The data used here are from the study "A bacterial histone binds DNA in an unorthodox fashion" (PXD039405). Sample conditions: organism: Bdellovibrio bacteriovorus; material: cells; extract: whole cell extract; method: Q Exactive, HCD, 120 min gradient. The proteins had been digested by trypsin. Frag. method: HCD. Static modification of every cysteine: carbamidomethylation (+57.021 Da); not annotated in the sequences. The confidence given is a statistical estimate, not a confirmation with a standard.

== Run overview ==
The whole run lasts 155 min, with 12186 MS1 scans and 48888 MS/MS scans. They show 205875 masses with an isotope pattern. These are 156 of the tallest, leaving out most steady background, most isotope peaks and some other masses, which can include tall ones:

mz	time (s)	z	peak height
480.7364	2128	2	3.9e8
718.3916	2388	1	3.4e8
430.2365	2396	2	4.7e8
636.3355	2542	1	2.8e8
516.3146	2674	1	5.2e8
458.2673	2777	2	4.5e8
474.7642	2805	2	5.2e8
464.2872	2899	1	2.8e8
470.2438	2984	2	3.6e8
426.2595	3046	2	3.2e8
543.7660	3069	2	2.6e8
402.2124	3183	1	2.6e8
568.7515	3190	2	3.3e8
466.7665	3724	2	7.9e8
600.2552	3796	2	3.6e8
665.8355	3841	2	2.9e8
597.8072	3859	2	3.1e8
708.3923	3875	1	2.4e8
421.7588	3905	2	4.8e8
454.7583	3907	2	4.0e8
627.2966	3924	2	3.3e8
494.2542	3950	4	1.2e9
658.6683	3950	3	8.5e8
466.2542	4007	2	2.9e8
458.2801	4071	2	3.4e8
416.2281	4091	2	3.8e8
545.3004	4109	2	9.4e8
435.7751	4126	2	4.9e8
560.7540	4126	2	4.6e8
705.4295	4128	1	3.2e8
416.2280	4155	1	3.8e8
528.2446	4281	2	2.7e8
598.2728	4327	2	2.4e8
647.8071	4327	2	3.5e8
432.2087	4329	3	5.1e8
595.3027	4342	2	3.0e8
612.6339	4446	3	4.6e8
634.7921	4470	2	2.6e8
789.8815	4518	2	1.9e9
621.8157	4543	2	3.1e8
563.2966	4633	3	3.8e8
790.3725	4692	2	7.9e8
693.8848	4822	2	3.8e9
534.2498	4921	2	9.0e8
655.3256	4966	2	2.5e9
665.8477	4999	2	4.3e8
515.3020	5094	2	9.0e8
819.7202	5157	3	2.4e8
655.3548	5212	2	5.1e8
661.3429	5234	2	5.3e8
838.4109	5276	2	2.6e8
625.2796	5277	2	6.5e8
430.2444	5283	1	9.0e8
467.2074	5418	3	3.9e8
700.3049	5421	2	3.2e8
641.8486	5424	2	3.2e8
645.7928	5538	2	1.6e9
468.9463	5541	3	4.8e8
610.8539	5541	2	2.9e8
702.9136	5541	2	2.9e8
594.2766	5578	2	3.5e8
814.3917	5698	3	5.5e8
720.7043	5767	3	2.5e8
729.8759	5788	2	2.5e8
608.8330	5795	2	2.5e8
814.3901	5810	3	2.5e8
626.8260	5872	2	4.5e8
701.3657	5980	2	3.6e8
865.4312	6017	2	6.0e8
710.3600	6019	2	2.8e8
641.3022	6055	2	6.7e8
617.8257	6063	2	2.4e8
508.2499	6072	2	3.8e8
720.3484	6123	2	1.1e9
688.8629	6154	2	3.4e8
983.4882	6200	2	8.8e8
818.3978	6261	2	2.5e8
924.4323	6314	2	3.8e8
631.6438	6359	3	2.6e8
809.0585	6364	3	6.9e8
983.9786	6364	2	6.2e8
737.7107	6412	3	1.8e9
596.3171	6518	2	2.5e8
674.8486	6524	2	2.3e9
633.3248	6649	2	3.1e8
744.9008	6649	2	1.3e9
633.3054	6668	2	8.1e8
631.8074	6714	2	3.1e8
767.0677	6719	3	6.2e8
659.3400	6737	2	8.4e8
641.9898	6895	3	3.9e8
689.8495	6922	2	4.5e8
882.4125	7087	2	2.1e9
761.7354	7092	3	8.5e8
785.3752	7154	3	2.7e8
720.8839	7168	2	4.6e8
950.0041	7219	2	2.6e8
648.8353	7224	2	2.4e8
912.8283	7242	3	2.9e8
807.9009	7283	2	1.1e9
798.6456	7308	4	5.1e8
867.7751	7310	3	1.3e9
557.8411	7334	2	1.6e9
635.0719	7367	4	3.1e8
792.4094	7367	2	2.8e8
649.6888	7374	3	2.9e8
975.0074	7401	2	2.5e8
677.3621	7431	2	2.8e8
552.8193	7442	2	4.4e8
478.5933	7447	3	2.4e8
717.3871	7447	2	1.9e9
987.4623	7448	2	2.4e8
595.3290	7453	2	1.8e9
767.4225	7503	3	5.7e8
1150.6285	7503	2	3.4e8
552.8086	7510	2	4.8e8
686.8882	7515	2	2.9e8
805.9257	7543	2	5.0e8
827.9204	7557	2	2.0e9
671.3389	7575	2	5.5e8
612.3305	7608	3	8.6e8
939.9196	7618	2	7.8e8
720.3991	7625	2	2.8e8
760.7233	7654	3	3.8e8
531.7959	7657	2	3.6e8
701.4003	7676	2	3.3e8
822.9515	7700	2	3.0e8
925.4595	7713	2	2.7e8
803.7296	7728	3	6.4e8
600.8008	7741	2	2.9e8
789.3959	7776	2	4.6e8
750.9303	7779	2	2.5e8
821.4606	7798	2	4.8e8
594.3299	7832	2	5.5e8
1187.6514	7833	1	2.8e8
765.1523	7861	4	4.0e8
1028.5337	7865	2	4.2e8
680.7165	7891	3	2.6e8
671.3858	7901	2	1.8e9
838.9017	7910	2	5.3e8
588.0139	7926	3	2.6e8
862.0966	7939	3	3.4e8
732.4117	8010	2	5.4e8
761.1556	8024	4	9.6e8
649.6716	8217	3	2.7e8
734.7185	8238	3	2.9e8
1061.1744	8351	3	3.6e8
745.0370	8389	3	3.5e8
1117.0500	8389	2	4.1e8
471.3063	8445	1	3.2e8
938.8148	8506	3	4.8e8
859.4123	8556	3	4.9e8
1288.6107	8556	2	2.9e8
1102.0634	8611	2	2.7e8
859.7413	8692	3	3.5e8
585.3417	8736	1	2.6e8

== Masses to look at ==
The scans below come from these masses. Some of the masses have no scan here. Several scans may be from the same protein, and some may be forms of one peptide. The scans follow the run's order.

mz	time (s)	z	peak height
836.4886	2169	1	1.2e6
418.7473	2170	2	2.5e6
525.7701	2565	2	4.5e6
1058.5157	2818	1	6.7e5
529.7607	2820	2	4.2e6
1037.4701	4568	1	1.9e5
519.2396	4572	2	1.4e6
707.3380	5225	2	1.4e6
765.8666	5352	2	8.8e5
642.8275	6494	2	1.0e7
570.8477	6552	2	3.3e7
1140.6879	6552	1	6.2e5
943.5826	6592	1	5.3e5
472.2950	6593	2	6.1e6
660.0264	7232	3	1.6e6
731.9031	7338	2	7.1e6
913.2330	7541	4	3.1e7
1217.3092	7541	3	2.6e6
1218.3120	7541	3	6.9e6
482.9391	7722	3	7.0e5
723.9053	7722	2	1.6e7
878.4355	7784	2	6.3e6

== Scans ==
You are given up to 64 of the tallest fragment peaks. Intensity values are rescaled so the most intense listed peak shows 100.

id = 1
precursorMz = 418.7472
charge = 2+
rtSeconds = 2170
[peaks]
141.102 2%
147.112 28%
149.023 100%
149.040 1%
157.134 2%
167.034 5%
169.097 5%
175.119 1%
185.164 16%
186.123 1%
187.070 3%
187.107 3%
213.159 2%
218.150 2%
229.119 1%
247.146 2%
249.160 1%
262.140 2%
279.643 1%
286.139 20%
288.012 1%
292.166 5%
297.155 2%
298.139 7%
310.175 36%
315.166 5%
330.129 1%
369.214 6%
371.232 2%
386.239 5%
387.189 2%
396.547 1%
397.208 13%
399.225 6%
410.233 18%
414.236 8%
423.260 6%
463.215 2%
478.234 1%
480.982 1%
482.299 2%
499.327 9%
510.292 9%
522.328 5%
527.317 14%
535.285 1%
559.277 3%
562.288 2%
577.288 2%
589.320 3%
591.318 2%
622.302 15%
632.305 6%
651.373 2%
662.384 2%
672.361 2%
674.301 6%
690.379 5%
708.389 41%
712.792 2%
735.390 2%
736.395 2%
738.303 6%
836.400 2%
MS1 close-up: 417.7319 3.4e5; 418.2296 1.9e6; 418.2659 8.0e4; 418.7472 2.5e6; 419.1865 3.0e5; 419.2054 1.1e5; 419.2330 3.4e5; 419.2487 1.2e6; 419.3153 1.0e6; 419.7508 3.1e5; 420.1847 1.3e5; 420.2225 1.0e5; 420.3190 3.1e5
Assignments: 147.112: y1, 310.175: y2, 423.260: y3, 522.328: y4, 651.373: y5, 708.389: y6, 186.123: b2, 315.166: b3, 414.236: b4, 527.317: b5, 690.379: b6, 292.166: y2-H2O, 169.097: b2-NH3, 297.155: b3-H2O, 298.139: b3-NH3, 397.208: b4-NH3, 510.292: b5-NH3, 386.239: a4, 499.327: a5, 662.384: a6, 410.233: p-NH3^2+, 185.164: internal-VI-CO, 187.070: internal-GE, 213.159: internal-VI, 229.119: internal-EV, 286.139: internal-GEV, 399.225: internal-GEVI
Leading candidate: KGEVIYK (near certain, 99%)

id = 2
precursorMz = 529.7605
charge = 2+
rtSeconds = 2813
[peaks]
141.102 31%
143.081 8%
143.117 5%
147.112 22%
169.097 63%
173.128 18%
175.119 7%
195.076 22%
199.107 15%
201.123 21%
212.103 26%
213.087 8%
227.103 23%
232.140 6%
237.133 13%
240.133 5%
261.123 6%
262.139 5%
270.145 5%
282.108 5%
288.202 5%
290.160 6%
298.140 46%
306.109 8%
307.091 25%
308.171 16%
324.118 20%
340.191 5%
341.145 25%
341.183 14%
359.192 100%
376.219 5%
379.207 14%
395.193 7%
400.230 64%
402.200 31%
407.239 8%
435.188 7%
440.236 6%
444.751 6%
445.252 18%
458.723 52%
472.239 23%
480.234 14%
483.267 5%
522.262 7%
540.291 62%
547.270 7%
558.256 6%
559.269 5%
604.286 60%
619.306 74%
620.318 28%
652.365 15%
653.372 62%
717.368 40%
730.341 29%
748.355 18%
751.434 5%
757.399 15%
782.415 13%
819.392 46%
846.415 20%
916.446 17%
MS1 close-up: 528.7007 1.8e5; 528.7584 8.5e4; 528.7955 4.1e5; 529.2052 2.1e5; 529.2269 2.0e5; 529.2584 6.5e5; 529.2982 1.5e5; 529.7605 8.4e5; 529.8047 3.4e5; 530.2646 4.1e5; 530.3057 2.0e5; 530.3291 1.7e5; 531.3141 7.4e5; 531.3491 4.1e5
Assignments: 147.112: y1, 262.139: y2, 359.192: y3, 619.306: y5, 748.355: y6, 819.392: y7, 916.446: y8, 458.723: y8^2+, 143.081: b2, 240.133: b3, 341.183: y3-H2O, 730.341: y6-H2O, 298.140: internal-PAE, 395.193: internal-PAEP, 558.256: internal-PAEPY
Leading candidate: AAPAEPYPDK (near certain, 99%)
Likely also present: AVHVLYTQK, charge 2, m/z 529.80; its peaks: 308.171: b3, 376.219: y3, 407.239: b4, 652.365: y5, 751.434: y6

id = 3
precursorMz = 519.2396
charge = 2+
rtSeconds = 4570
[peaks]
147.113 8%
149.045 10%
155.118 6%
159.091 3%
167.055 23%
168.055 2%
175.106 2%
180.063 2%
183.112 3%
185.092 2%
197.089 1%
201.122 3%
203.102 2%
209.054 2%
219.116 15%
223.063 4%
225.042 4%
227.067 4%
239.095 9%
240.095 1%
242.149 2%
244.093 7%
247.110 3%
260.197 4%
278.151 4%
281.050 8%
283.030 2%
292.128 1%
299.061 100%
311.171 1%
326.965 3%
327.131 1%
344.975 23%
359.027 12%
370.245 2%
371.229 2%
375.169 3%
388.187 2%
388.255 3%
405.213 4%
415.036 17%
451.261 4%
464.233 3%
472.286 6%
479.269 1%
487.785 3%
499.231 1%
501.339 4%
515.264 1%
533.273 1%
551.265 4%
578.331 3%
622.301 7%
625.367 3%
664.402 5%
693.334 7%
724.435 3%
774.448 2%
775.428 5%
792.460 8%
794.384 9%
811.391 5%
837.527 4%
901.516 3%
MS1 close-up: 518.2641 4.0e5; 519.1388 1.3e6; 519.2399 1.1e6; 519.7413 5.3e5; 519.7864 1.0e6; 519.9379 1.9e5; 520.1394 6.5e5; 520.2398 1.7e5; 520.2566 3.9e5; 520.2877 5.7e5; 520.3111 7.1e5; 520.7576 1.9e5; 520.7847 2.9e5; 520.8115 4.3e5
Assignments: 147.113: y1, 278.151: y2, 464.233: y3, 551.265: y4, 622.301: y5, 693.334: y6, 794.384: y7, 244.093: b2, 227.067: b2-NH3, 327.131: b3-H2O, 159.091: imm. W
Leading candidate: DQTAASWMK (very likely, 90%)
Likely also present: M(ox)VQYLQIK, charge 2, m/z 519.79; its peaks: 247.110: b2, 260.197: y2, 375.169: b3, 388.255: y3, 501.339: y4, 664.402: y5, 792.460: y6

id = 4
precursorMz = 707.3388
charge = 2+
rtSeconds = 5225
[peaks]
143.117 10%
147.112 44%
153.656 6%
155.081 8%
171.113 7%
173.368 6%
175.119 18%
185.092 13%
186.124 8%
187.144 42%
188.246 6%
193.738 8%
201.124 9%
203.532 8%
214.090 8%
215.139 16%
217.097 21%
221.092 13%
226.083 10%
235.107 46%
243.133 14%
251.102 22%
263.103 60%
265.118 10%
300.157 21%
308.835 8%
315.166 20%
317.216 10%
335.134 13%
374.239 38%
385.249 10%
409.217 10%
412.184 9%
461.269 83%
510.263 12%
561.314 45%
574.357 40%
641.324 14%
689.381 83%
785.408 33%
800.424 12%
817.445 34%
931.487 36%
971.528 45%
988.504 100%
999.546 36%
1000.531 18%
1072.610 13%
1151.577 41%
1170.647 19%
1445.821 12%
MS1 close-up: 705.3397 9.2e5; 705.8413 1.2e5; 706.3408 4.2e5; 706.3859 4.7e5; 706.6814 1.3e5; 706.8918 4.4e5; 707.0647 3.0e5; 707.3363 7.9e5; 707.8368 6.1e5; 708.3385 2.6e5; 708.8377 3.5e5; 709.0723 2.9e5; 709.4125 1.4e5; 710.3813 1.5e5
Assignments: 147.112: y1, 317.216: y3, 374.239: y4, 461.269: y5, 574.357: y6, 689.381: y7, 817.445: y8, 409.217: y8^2+, 931.487: y9, 988.504: y10, 1151.577: y11, 263.103: b2, 800.424: y8-NH3, 235.107: a2, 143.117: internal-GI-CO, 171.113: internal-GI, 201.124: internal-IS, 221.092: internal-YG, 315.166: internal-ISGG, 335.134: internal-YGN
Leading candidate: FDYGNQDISGGIK (near certain, 99%)

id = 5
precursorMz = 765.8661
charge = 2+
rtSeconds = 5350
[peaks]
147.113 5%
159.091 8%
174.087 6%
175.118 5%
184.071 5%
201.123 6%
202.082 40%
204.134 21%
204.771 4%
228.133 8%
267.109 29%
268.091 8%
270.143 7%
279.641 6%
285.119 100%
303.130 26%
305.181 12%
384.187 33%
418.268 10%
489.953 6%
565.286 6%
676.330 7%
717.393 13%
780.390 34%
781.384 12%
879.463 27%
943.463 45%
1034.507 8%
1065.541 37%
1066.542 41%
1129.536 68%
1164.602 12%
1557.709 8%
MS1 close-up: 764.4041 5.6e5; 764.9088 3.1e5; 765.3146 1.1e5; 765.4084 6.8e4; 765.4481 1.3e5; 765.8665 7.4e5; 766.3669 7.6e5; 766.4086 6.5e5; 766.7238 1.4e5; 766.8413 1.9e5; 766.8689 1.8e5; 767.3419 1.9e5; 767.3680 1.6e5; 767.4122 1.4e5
Assignments: 147.113: y1, 204.134: y2, 305.181: y3, 418.268: y4, 780.390: y7, 943.463: y8, 1129.536: y9, 202.082: b2, 303.130: b3, 676.330: y6-NH3, 879.463: y8-CH4SO, 1065.541: y9-CH4SO, 1164.602: y10-CH4SO, 184.071: b2-H2O, 285.119: b3-H2O, 384.187: b4-H2O, 174.087: a2, 201.123: internal-TV, 159.091: imm. W, 1066.542: y9-CH4SO isotope
Leading candidate: NSTVWYSQM(ox)LTGK (near certain, 99%)

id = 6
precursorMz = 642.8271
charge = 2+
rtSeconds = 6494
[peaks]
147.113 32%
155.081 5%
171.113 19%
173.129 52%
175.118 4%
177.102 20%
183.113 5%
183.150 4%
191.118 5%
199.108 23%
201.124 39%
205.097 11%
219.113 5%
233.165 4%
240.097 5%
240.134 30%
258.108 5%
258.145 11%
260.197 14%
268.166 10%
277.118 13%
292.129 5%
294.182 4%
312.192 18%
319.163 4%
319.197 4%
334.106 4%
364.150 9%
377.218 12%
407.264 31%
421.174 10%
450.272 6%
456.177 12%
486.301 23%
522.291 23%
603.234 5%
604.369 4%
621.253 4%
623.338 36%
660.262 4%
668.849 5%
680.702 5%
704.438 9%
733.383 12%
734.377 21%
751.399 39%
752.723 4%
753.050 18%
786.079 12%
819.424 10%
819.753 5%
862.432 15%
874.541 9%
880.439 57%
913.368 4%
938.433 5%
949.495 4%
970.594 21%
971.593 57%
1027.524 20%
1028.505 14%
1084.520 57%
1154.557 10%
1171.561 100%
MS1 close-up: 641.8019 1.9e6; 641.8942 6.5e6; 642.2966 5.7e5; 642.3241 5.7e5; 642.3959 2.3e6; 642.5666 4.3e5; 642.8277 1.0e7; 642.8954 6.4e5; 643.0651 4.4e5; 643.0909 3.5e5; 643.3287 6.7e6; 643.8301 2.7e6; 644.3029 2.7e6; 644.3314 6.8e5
Assignments: 147.113: y1, 260.197: y2, 407.264: y3, 522.291: y4, 623.338: y5, 751.399: y6, 880.439: y7, 1084.520: y9, 1171.561: y10, 201.124: b2, 258.145: b3, 733.383: y6-H2O, 734.377: y6-NH3, 862.432: y7-H2O, 183.113: b2-H2O, 240.134: b3-H2O, 173.129: a2, 177.102: internal-GF-CO, 205.097: internal-GF, 240.097: internal-EQ-H2O, 258.108: internal-EQ, 277.118: internal-FE, 292.129: internal-SGF, 364.150: internal-TDF, 421.174: internal-SGFE
Leading candidate: ISGFEQTDFLK (near certain, 99%)

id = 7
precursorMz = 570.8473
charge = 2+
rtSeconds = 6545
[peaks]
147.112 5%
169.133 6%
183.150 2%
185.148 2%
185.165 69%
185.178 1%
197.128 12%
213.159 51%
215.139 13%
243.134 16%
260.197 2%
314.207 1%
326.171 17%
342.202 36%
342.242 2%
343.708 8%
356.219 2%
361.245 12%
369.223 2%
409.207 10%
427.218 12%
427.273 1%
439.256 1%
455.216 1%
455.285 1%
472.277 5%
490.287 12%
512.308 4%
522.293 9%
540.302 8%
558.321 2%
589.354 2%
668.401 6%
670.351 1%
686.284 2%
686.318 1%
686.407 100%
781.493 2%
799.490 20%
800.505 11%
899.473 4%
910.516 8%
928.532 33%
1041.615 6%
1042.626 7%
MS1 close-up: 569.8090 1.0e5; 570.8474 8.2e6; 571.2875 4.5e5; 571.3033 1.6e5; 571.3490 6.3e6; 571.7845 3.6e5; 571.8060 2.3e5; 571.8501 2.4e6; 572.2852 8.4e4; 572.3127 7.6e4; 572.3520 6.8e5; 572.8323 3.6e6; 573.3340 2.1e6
Assignments: 147.112: y1, 260.197: y2, 361.245: y3, 490.287: y4, 589.354: y5, 686.407: y6, 343.708: y6^2+, 799.490: y7, 928.532: y8, 1041.615: y9, 213.159: b2, 342.202: b3, 455.285: b4, 472.277: y4-H2O, 668.401: y6-H2O, 910.516: y8-H2O, 512.308: y9-H2O^2+, 185.165: a2, 314.207: a3, 169.133: internal-PV-CO, 197.128: internal-PV, 215.139: internal-TL, 243.134: internal-LE, 326.171: internal-PVE, 356.219: internal-LEI, 427.218: internal-PVET, 439.256: internal-EIPV, 540.302: internal-PVETL, 1042.626: y9 isotope
Leading candidate: VLEIPVETLK (near certain, 99%)

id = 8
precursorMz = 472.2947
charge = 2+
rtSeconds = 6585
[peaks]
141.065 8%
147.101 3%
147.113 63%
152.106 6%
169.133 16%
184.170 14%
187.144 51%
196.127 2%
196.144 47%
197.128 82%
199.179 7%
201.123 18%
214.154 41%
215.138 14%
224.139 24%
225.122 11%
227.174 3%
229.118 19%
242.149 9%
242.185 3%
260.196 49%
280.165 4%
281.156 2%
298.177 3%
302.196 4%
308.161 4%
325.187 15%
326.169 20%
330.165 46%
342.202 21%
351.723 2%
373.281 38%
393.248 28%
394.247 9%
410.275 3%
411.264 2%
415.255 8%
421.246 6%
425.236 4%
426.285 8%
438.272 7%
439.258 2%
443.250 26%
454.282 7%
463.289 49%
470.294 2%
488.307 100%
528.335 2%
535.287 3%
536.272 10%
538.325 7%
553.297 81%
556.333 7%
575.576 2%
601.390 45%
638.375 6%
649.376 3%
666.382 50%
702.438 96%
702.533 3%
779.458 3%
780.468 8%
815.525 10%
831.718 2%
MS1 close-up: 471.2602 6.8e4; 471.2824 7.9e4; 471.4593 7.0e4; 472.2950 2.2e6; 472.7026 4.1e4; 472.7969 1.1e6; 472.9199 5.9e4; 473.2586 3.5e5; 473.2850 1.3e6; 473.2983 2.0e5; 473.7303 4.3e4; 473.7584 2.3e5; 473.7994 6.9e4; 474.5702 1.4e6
Assignments: 147.113: y1, 260.196: y2, 373.281: y3, 488.307: y4, 601.390: y5, 702.438: y6, 351.723: y6^2+, 815.525: y7, 242.149: b2, 242.185: y2-H2O, 470.294: y4-H2O, 224.139: b2-H2O, 225.122: b2-NH3, 325.187: b3-H2O, 326.169: b3-NH3, 438.272: b4-H2O, 439.258: b4-NH3, 553.297: b5-H2O, 666.382: b6-H2O, 779.458: b7-H2O, 214.154: a2, 463.289: p-H2O^2+, 187.144: internal-LT-CO, 197.128: internal-LT-H2O, 199.179: internal-LL-CO, 201.123: internal-ID-CO, 215.138: internal-LT, 227.174: internal-LL, 229.118: internal-ID, 330.165: internal-TID, 342.202: internal-IDL, 443.250: internal-LTID
Leading candidate: QLTIDLLK (near certain, 99%)

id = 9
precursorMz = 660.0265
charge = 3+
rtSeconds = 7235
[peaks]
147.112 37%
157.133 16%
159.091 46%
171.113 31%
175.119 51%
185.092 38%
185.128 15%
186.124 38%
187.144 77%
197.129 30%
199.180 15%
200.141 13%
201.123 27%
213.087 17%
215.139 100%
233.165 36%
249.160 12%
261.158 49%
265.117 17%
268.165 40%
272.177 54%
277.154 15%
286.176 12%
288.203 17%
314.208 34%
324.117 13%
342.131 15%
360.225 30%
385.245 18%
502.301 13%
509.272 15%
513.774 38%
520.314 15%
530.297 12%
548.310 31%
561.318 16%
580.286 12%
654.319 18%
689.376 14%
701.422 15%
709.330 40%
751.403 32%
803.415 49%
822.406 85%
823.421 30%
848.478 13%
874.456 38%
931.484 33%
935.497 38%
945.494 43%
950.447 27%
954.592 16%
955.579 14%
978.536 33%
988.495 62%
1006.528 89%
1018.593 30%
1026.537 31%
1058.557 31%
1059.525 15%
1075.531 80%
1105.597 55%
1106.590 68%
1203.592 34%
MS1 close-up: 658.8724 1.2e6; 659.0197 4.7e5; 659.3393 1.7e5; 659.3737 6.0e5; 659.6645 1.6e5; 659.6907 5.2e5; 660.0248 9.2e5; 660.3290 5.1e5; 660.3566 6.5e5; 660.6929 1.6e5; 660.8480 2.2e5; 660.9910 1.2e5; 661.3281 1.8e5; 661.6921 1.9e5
Assignments: 175.119: y1, 288.203: y2, 561.318: y4, 689.376: y5, 803.415: y6, 874.456: y7, 931.484: y8, 988.495: y9, 1075.531: y10, 1203.592: y11, 215.139: b2, 286.176: b3, 385.245: b4, 548.310: b5, 197.129: b2-H2O, 268.165: b3-H2O, 530.297: b5-H2O, 187.144: a2, 520.314: a5
Leading candidate: ITAVYLIQSGGANQCLIR with an M+1 precursor (near certain, 99%)

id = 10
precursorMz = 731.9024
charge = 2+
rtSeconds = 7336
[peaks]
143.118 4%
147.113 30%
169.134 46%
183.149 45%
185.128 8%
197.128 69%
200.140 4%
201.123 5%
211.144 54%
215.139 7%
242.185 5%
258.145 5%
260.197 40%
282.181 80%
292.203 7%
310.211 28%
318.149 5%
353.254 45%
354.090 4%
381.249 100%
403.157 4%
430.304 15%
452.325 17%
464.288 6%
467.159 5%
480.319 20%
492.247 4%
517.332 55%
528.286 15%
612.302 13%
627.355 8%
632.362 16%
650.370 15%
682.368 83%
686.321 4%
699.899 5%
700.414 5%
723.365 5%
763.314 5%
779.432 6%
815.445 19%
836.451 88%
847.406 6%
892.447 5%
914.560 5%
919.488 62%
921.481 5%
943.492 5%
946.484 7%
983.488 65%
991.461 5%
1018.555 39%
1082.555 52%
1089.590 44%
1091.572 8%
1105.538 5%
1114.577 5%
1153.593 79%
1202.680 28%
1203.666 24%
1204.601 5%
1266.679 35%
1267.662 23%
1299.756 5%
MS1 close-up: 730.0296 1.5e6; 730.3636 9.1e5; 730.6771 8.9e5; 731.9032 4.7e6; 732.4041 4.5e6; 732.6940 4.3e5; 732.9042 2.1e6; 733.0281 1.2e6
Assignments: 147.113: y1, 260.197: y2, 430.304: y4, 517.332: y5, 632.362: y6, 779.432: y7, 836.451: y8, 983.488: y9, 492.247: y9^2+, 1082.555: y10, 1153.593: y11, 1266.679: y12, 682.368: y13^2+, 197.128: b2, 310.211: b3, 381.249: b4, 480.319: b5, 627.355: b6, 242.185: y2-H2O, 919.488: y9-CH4SO, 1018.555: y10-CH4SO, 1089.590: y11-CH4SO, 1202.680: y12-CH4SO, 650.370: y13-CH4SO^2+, 292.203: b3-H2O, 169.134: a2, 353.254: a4, 452.325: a5, 699.899: p-CH4SO^2+, 183.149: internal-PL-CO, 185.128: internal-LA, 211.144: internal-PL, 258.145: internal-SGI, 282.181: internal-PLA, 318.149: internal-AVM(ox), 467.159: internal-M(ox)GFD, 528.286: internal-PLAVM(ox)
Leading candidate: VPLAVM(ox)GFDSGILK (near certain, 99%)

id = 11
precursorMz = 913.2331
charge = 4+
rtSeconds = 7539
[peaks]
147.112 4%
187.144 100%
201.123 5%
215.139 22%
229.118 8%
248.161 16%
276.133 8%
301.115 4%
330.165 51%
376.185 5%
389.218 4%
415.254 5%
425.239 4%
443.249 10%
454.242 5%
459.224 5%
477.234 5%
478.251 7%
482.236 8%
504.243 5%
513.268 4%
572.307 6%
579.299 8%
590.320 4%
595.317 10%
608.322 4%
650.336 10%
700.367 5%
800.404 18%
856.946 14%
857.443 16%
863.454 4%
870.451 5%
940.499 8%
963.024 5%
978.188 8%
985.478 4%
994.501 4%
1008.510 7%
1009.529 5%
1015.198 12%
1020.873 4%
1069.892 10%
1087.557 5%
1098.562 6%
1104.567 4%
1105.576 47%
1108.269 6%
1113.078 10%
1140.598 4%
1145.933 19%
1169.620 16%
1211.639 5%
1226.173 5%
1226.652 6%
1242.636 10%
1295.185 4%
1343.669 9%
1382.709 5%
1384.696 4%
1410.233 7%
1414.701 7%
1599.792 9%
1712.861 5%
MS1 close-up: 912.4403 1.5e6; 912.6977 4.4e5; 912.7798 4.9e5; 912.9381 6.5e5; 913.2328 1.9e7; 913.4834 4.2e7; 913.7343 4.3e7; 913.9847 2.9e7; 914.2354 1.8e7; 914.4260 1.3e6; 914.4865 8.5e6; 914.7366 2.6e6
Assignments: 147.112: y1, 248.161: y2, 478.251: y4, 579.299: y5, 650.336: y6, 454.242: y9^2+, 1105.576: y11, 1242.636: y12, 1343.669: y13, 1599.792: y16, 800.404: y16^2+, 856.946: y17^2+, 963.024: y19^2+, 1113.078: y22^2+, 1169.620: y23^2+, 1226.173: y24^2+, 1410.233: y28^2+, 940.499: y28^3+, 978.188: y29^3+, 1020.873: y30^3+, 1069.892: y31^3+, 1145.933: y33^3+, 215.139: b2, 330.165: b3, 443.249: b4, 590.320: b5, 863.454: b16^2+, 1087.557: y11-H2O, 1104.567: y22-NH3^2+, 425.239: b4-H2O, 572.307: b5-H2O, 700.367: b6-H2O, 187.144: a2, 415.254: a4, 201.123: internal-ID-CO, 229.118: internal-ID, 276.133: internal-FQ, 301.115: internal-GDQ, 376.185: internal-DLF, 389.218: internal-LFQ, 504.243: internal-DLFQ, 857.443: y17^2+ isotope
Leading candidate: TIDLFQLGSSHILGDQVILGQATHPTSAVATTETK (near certain, 99%)

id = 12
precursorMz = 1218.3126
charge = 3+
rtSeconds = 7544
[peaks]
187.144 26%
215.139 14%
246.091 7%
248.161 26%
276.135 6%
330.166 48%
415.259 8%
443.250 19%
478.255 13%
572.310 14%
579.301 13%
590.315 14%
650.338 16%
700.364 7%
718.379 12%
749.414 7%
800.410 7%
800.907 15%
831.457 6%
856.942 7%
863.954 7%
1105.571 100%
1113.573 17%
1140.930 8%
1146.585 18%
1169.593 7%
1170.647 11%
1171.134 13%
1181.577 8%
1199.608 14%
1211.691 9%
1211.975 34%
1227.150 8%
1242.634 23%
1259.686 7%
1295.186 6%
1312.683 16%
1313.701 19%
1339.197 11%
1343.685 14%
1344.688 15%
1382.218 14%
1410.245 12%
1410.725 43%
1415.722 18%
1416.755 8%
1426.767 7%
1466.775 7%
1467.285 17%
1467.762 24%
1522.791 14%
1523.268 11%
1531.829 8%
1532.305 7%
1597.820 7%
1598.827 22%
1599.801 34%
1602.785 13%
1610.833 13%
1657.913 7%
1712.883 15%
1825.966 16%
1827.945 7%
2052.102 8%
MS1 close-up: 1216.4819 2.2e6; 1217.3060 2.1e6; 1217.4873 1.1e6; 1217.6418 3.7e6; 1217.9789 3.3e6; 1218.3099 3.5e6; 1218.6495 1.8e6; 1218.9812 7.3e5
Assignments: 248.161: y2, 478.255: y4, 579.301: y5, 650.338: y6, 749.414: y7, 1105.571: y11, 1242.634: y12, 1343.685: y13, 1599.801: y16, 800.410: y16^2+, 1712.883: y17, 856.942: y17^2+, 1113.573: y22^2+, 1295.186: y25^2+, 1382.218: y27^2+, 1410.725: y28^2+, 1467.285: y29^2+, 215.139: b2, 330.166: b3, 443.250: b4, 590.315: b5, 718.379: b6, 831.457: b7, 1199.608: b11, 1312.683: b12, 1597.820: b15, 1825.966: b17, 2052.102: b19, 1522.791: y30-NH3^2+, 572.310: b5-H2O, 700.364: b6-H2O, 1181.577: b11-H2O, 1313.701: b25-NH3^2+, 187.144: a2, 415.259: a4, 1211.975: p-NH3^3+, 276.135: internal-FQ, 800.907: y16^2+ isotope, 1344.688: y13 isotope, 1598.827: b15 isotope
Leading candidate: TIDLFQLGSSHILGDQ(deam)VILGQATHPTSAVATTETK with an M+2 precursor (likely, 65%); or TIDLFQLGSSHILGDQVILGQATHPTSAVATTETK with an M+3 precursor (long shot, 20%)
A deamidated peptide is hard to tell from a heavier isotope of the unmodified one.

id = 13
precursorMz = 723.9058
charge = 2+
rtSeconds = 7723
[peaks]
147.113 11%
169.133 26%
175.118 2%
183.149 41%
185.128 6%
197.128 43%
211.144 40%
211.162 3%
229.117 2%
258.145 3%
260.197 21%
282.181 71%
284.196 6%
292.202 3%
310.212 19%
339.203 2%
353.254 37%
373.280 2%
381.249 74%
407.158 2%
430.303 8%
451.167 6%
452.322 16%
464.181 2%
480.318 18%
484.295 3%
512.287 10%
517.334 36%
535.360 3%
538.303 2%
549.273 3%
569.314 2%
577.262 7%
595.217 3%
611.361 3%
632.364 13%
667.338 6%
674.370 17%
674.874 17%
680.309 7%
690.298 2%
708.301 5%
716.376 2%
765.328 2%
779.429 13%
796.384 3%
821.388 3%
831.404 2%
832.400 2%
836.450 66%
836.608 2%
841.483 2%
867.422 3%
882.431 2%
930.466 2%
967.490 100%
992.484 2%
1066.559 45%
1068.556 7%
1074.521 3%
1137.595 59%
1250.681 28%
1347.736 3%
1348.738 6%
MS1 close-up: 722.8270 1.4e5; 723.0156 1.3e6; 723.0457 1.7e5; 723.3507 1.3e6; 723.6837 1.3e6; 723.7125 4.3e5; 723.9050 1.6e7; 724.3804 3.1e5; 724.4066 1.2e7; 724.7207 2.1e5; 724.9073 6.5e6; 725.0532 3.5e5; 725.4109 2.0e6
Relative to scan 10, this peptide measures about 15.99 Da lighter. Shared peaks include scan 10's b5, y1, y2, y4, y5, y6, y7 and y8. Shifted by that mass: scan 10's b6 to 611.361, y9 to 967.490, y10 to 1066.559, y11 to 1137.595, y12 to 1250.681.
Assignments: 147.113: y1, 260.197: y2, 373.280: y3, 430.303: y4, 517.334: y5, 632.364: y6, 779.429: y7, 836.450: y8, 967.490: y9, 1066.559: y10, 1137.595: y11, 1250.681: y12, 1347.736: y13, 674.370: y13^2+, 197.128: b2, 310.212: b3, 381.249: b4, 480.318: b5, 611.361: b6, 930.466: b9, 1074.521: b11, 292.202: b3-H2O, 169.133: a2, 353.254: a4, 452.322: a5, 183.149: internal-PL-CO, 185.128: internal-LA, 211.144: internal-PL, 258.145: internal-SGI, 282.181: internal-PLA, 284.196: internal-LAV, 407.158: internal-GFDS, 451.167: internal-MGFD, 512.287: internal-PLAVM, 569.314: internal-PLAVMG, 674.874: y13^2+ isotope
Leading candidate: VPLAVMGFDSGILK (near certain, 99%)

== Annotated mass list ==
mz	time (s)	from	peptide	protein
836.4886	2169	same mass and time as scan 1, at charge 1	KGEVIYK	Putative regulatory protein (Q6MJA2)
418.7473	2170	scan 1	KGEVIYK	Putative regulatory protein (Q6MJA2)
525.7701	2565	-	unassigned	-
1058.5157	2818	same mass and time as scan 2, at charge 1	AAPAEPYPDK	beta-lactamase (Q6MIE8)
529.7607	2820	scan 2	AAPAEPYPDK	beta-lactamase (Q6MIE8)
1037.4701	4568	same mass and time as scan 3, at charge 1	DQTAASWMK	beta-lactamase (Q6MIE8)
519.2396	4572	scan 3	DQTAASWMK	beta-lactamase (Q6MIE8)
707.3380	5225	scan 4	FDYGNQDISGGIK	beta-lactamase (Q6MIE8)
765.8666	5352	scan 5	NSTVWYSQM(ox)LTGK	beta-lactamase (Q6MIE8)
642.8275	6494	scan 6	ISGFEQTDFLK	beta-lactamase (Q6MIE8)
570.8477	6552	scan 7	VLEIPVETLK	Putative regulatory protein (Q6MJA2)
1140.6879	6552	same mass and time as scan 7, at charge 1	VLEIPVETLK	Putative regulatory protein (Q6MJA2)
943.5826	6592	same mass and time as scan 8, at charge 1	QLTIDLLK	beta-lactamase (Q6MIE8)
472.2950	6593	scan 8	QLTIDLLK	beta-lactamase (Q6MIE8)
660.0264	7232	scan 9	ITAVYLIQSGGANQCLIR with an M+1 precursor	Putative regulatory protein (Q6MJA2)
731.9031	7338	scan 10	VPLAVM(ox)GFDSGILK	beta-lactamase (Q6MIE8)
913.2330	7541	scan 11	TIDLFQLGSSHILGDQVILGQATHPTSAVATTETK	Putative regulatory protein (Q6MJA2)
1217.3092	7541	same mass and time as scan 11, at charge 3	TIDLFQLGSSHILGDQVILGQATHPTSAVATTETK	Putative regulatory protein (Q6MJA2)
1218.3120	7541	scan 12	TIDLFQLGSSHILGDQ(deam)VILGQATHPTSAVATTETK with an M+2 precursor (uncertain)	Putative regulatory protein (Q6MJA2)
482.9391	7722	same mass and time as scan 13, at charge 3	VPLAVMGFDSGILK	beta-lactamase (Q6MIE8)
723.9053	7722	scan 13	VPLAVMGFDSGILK	beta-lactamase (Q6MIE8)
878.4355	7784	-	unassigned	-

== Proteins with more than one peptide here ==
- Scans 1, 7, 9, 11 and 12: 4 peptides of Putative regulatory protein (Bd2879, Q6MJA2). These scans cover residues 8-14, 19-36 and 40-84 of its 380 residues.
- Scans 2, 3, 4, 5, 6, 8, 10 and 13: 7 peptides of beta-lactamase (Bd3212, Q6MIE8). These scans cover residues 41-50, 85-98, 119-140, 153-165, 185-195 and 282-289 of its 294 residues.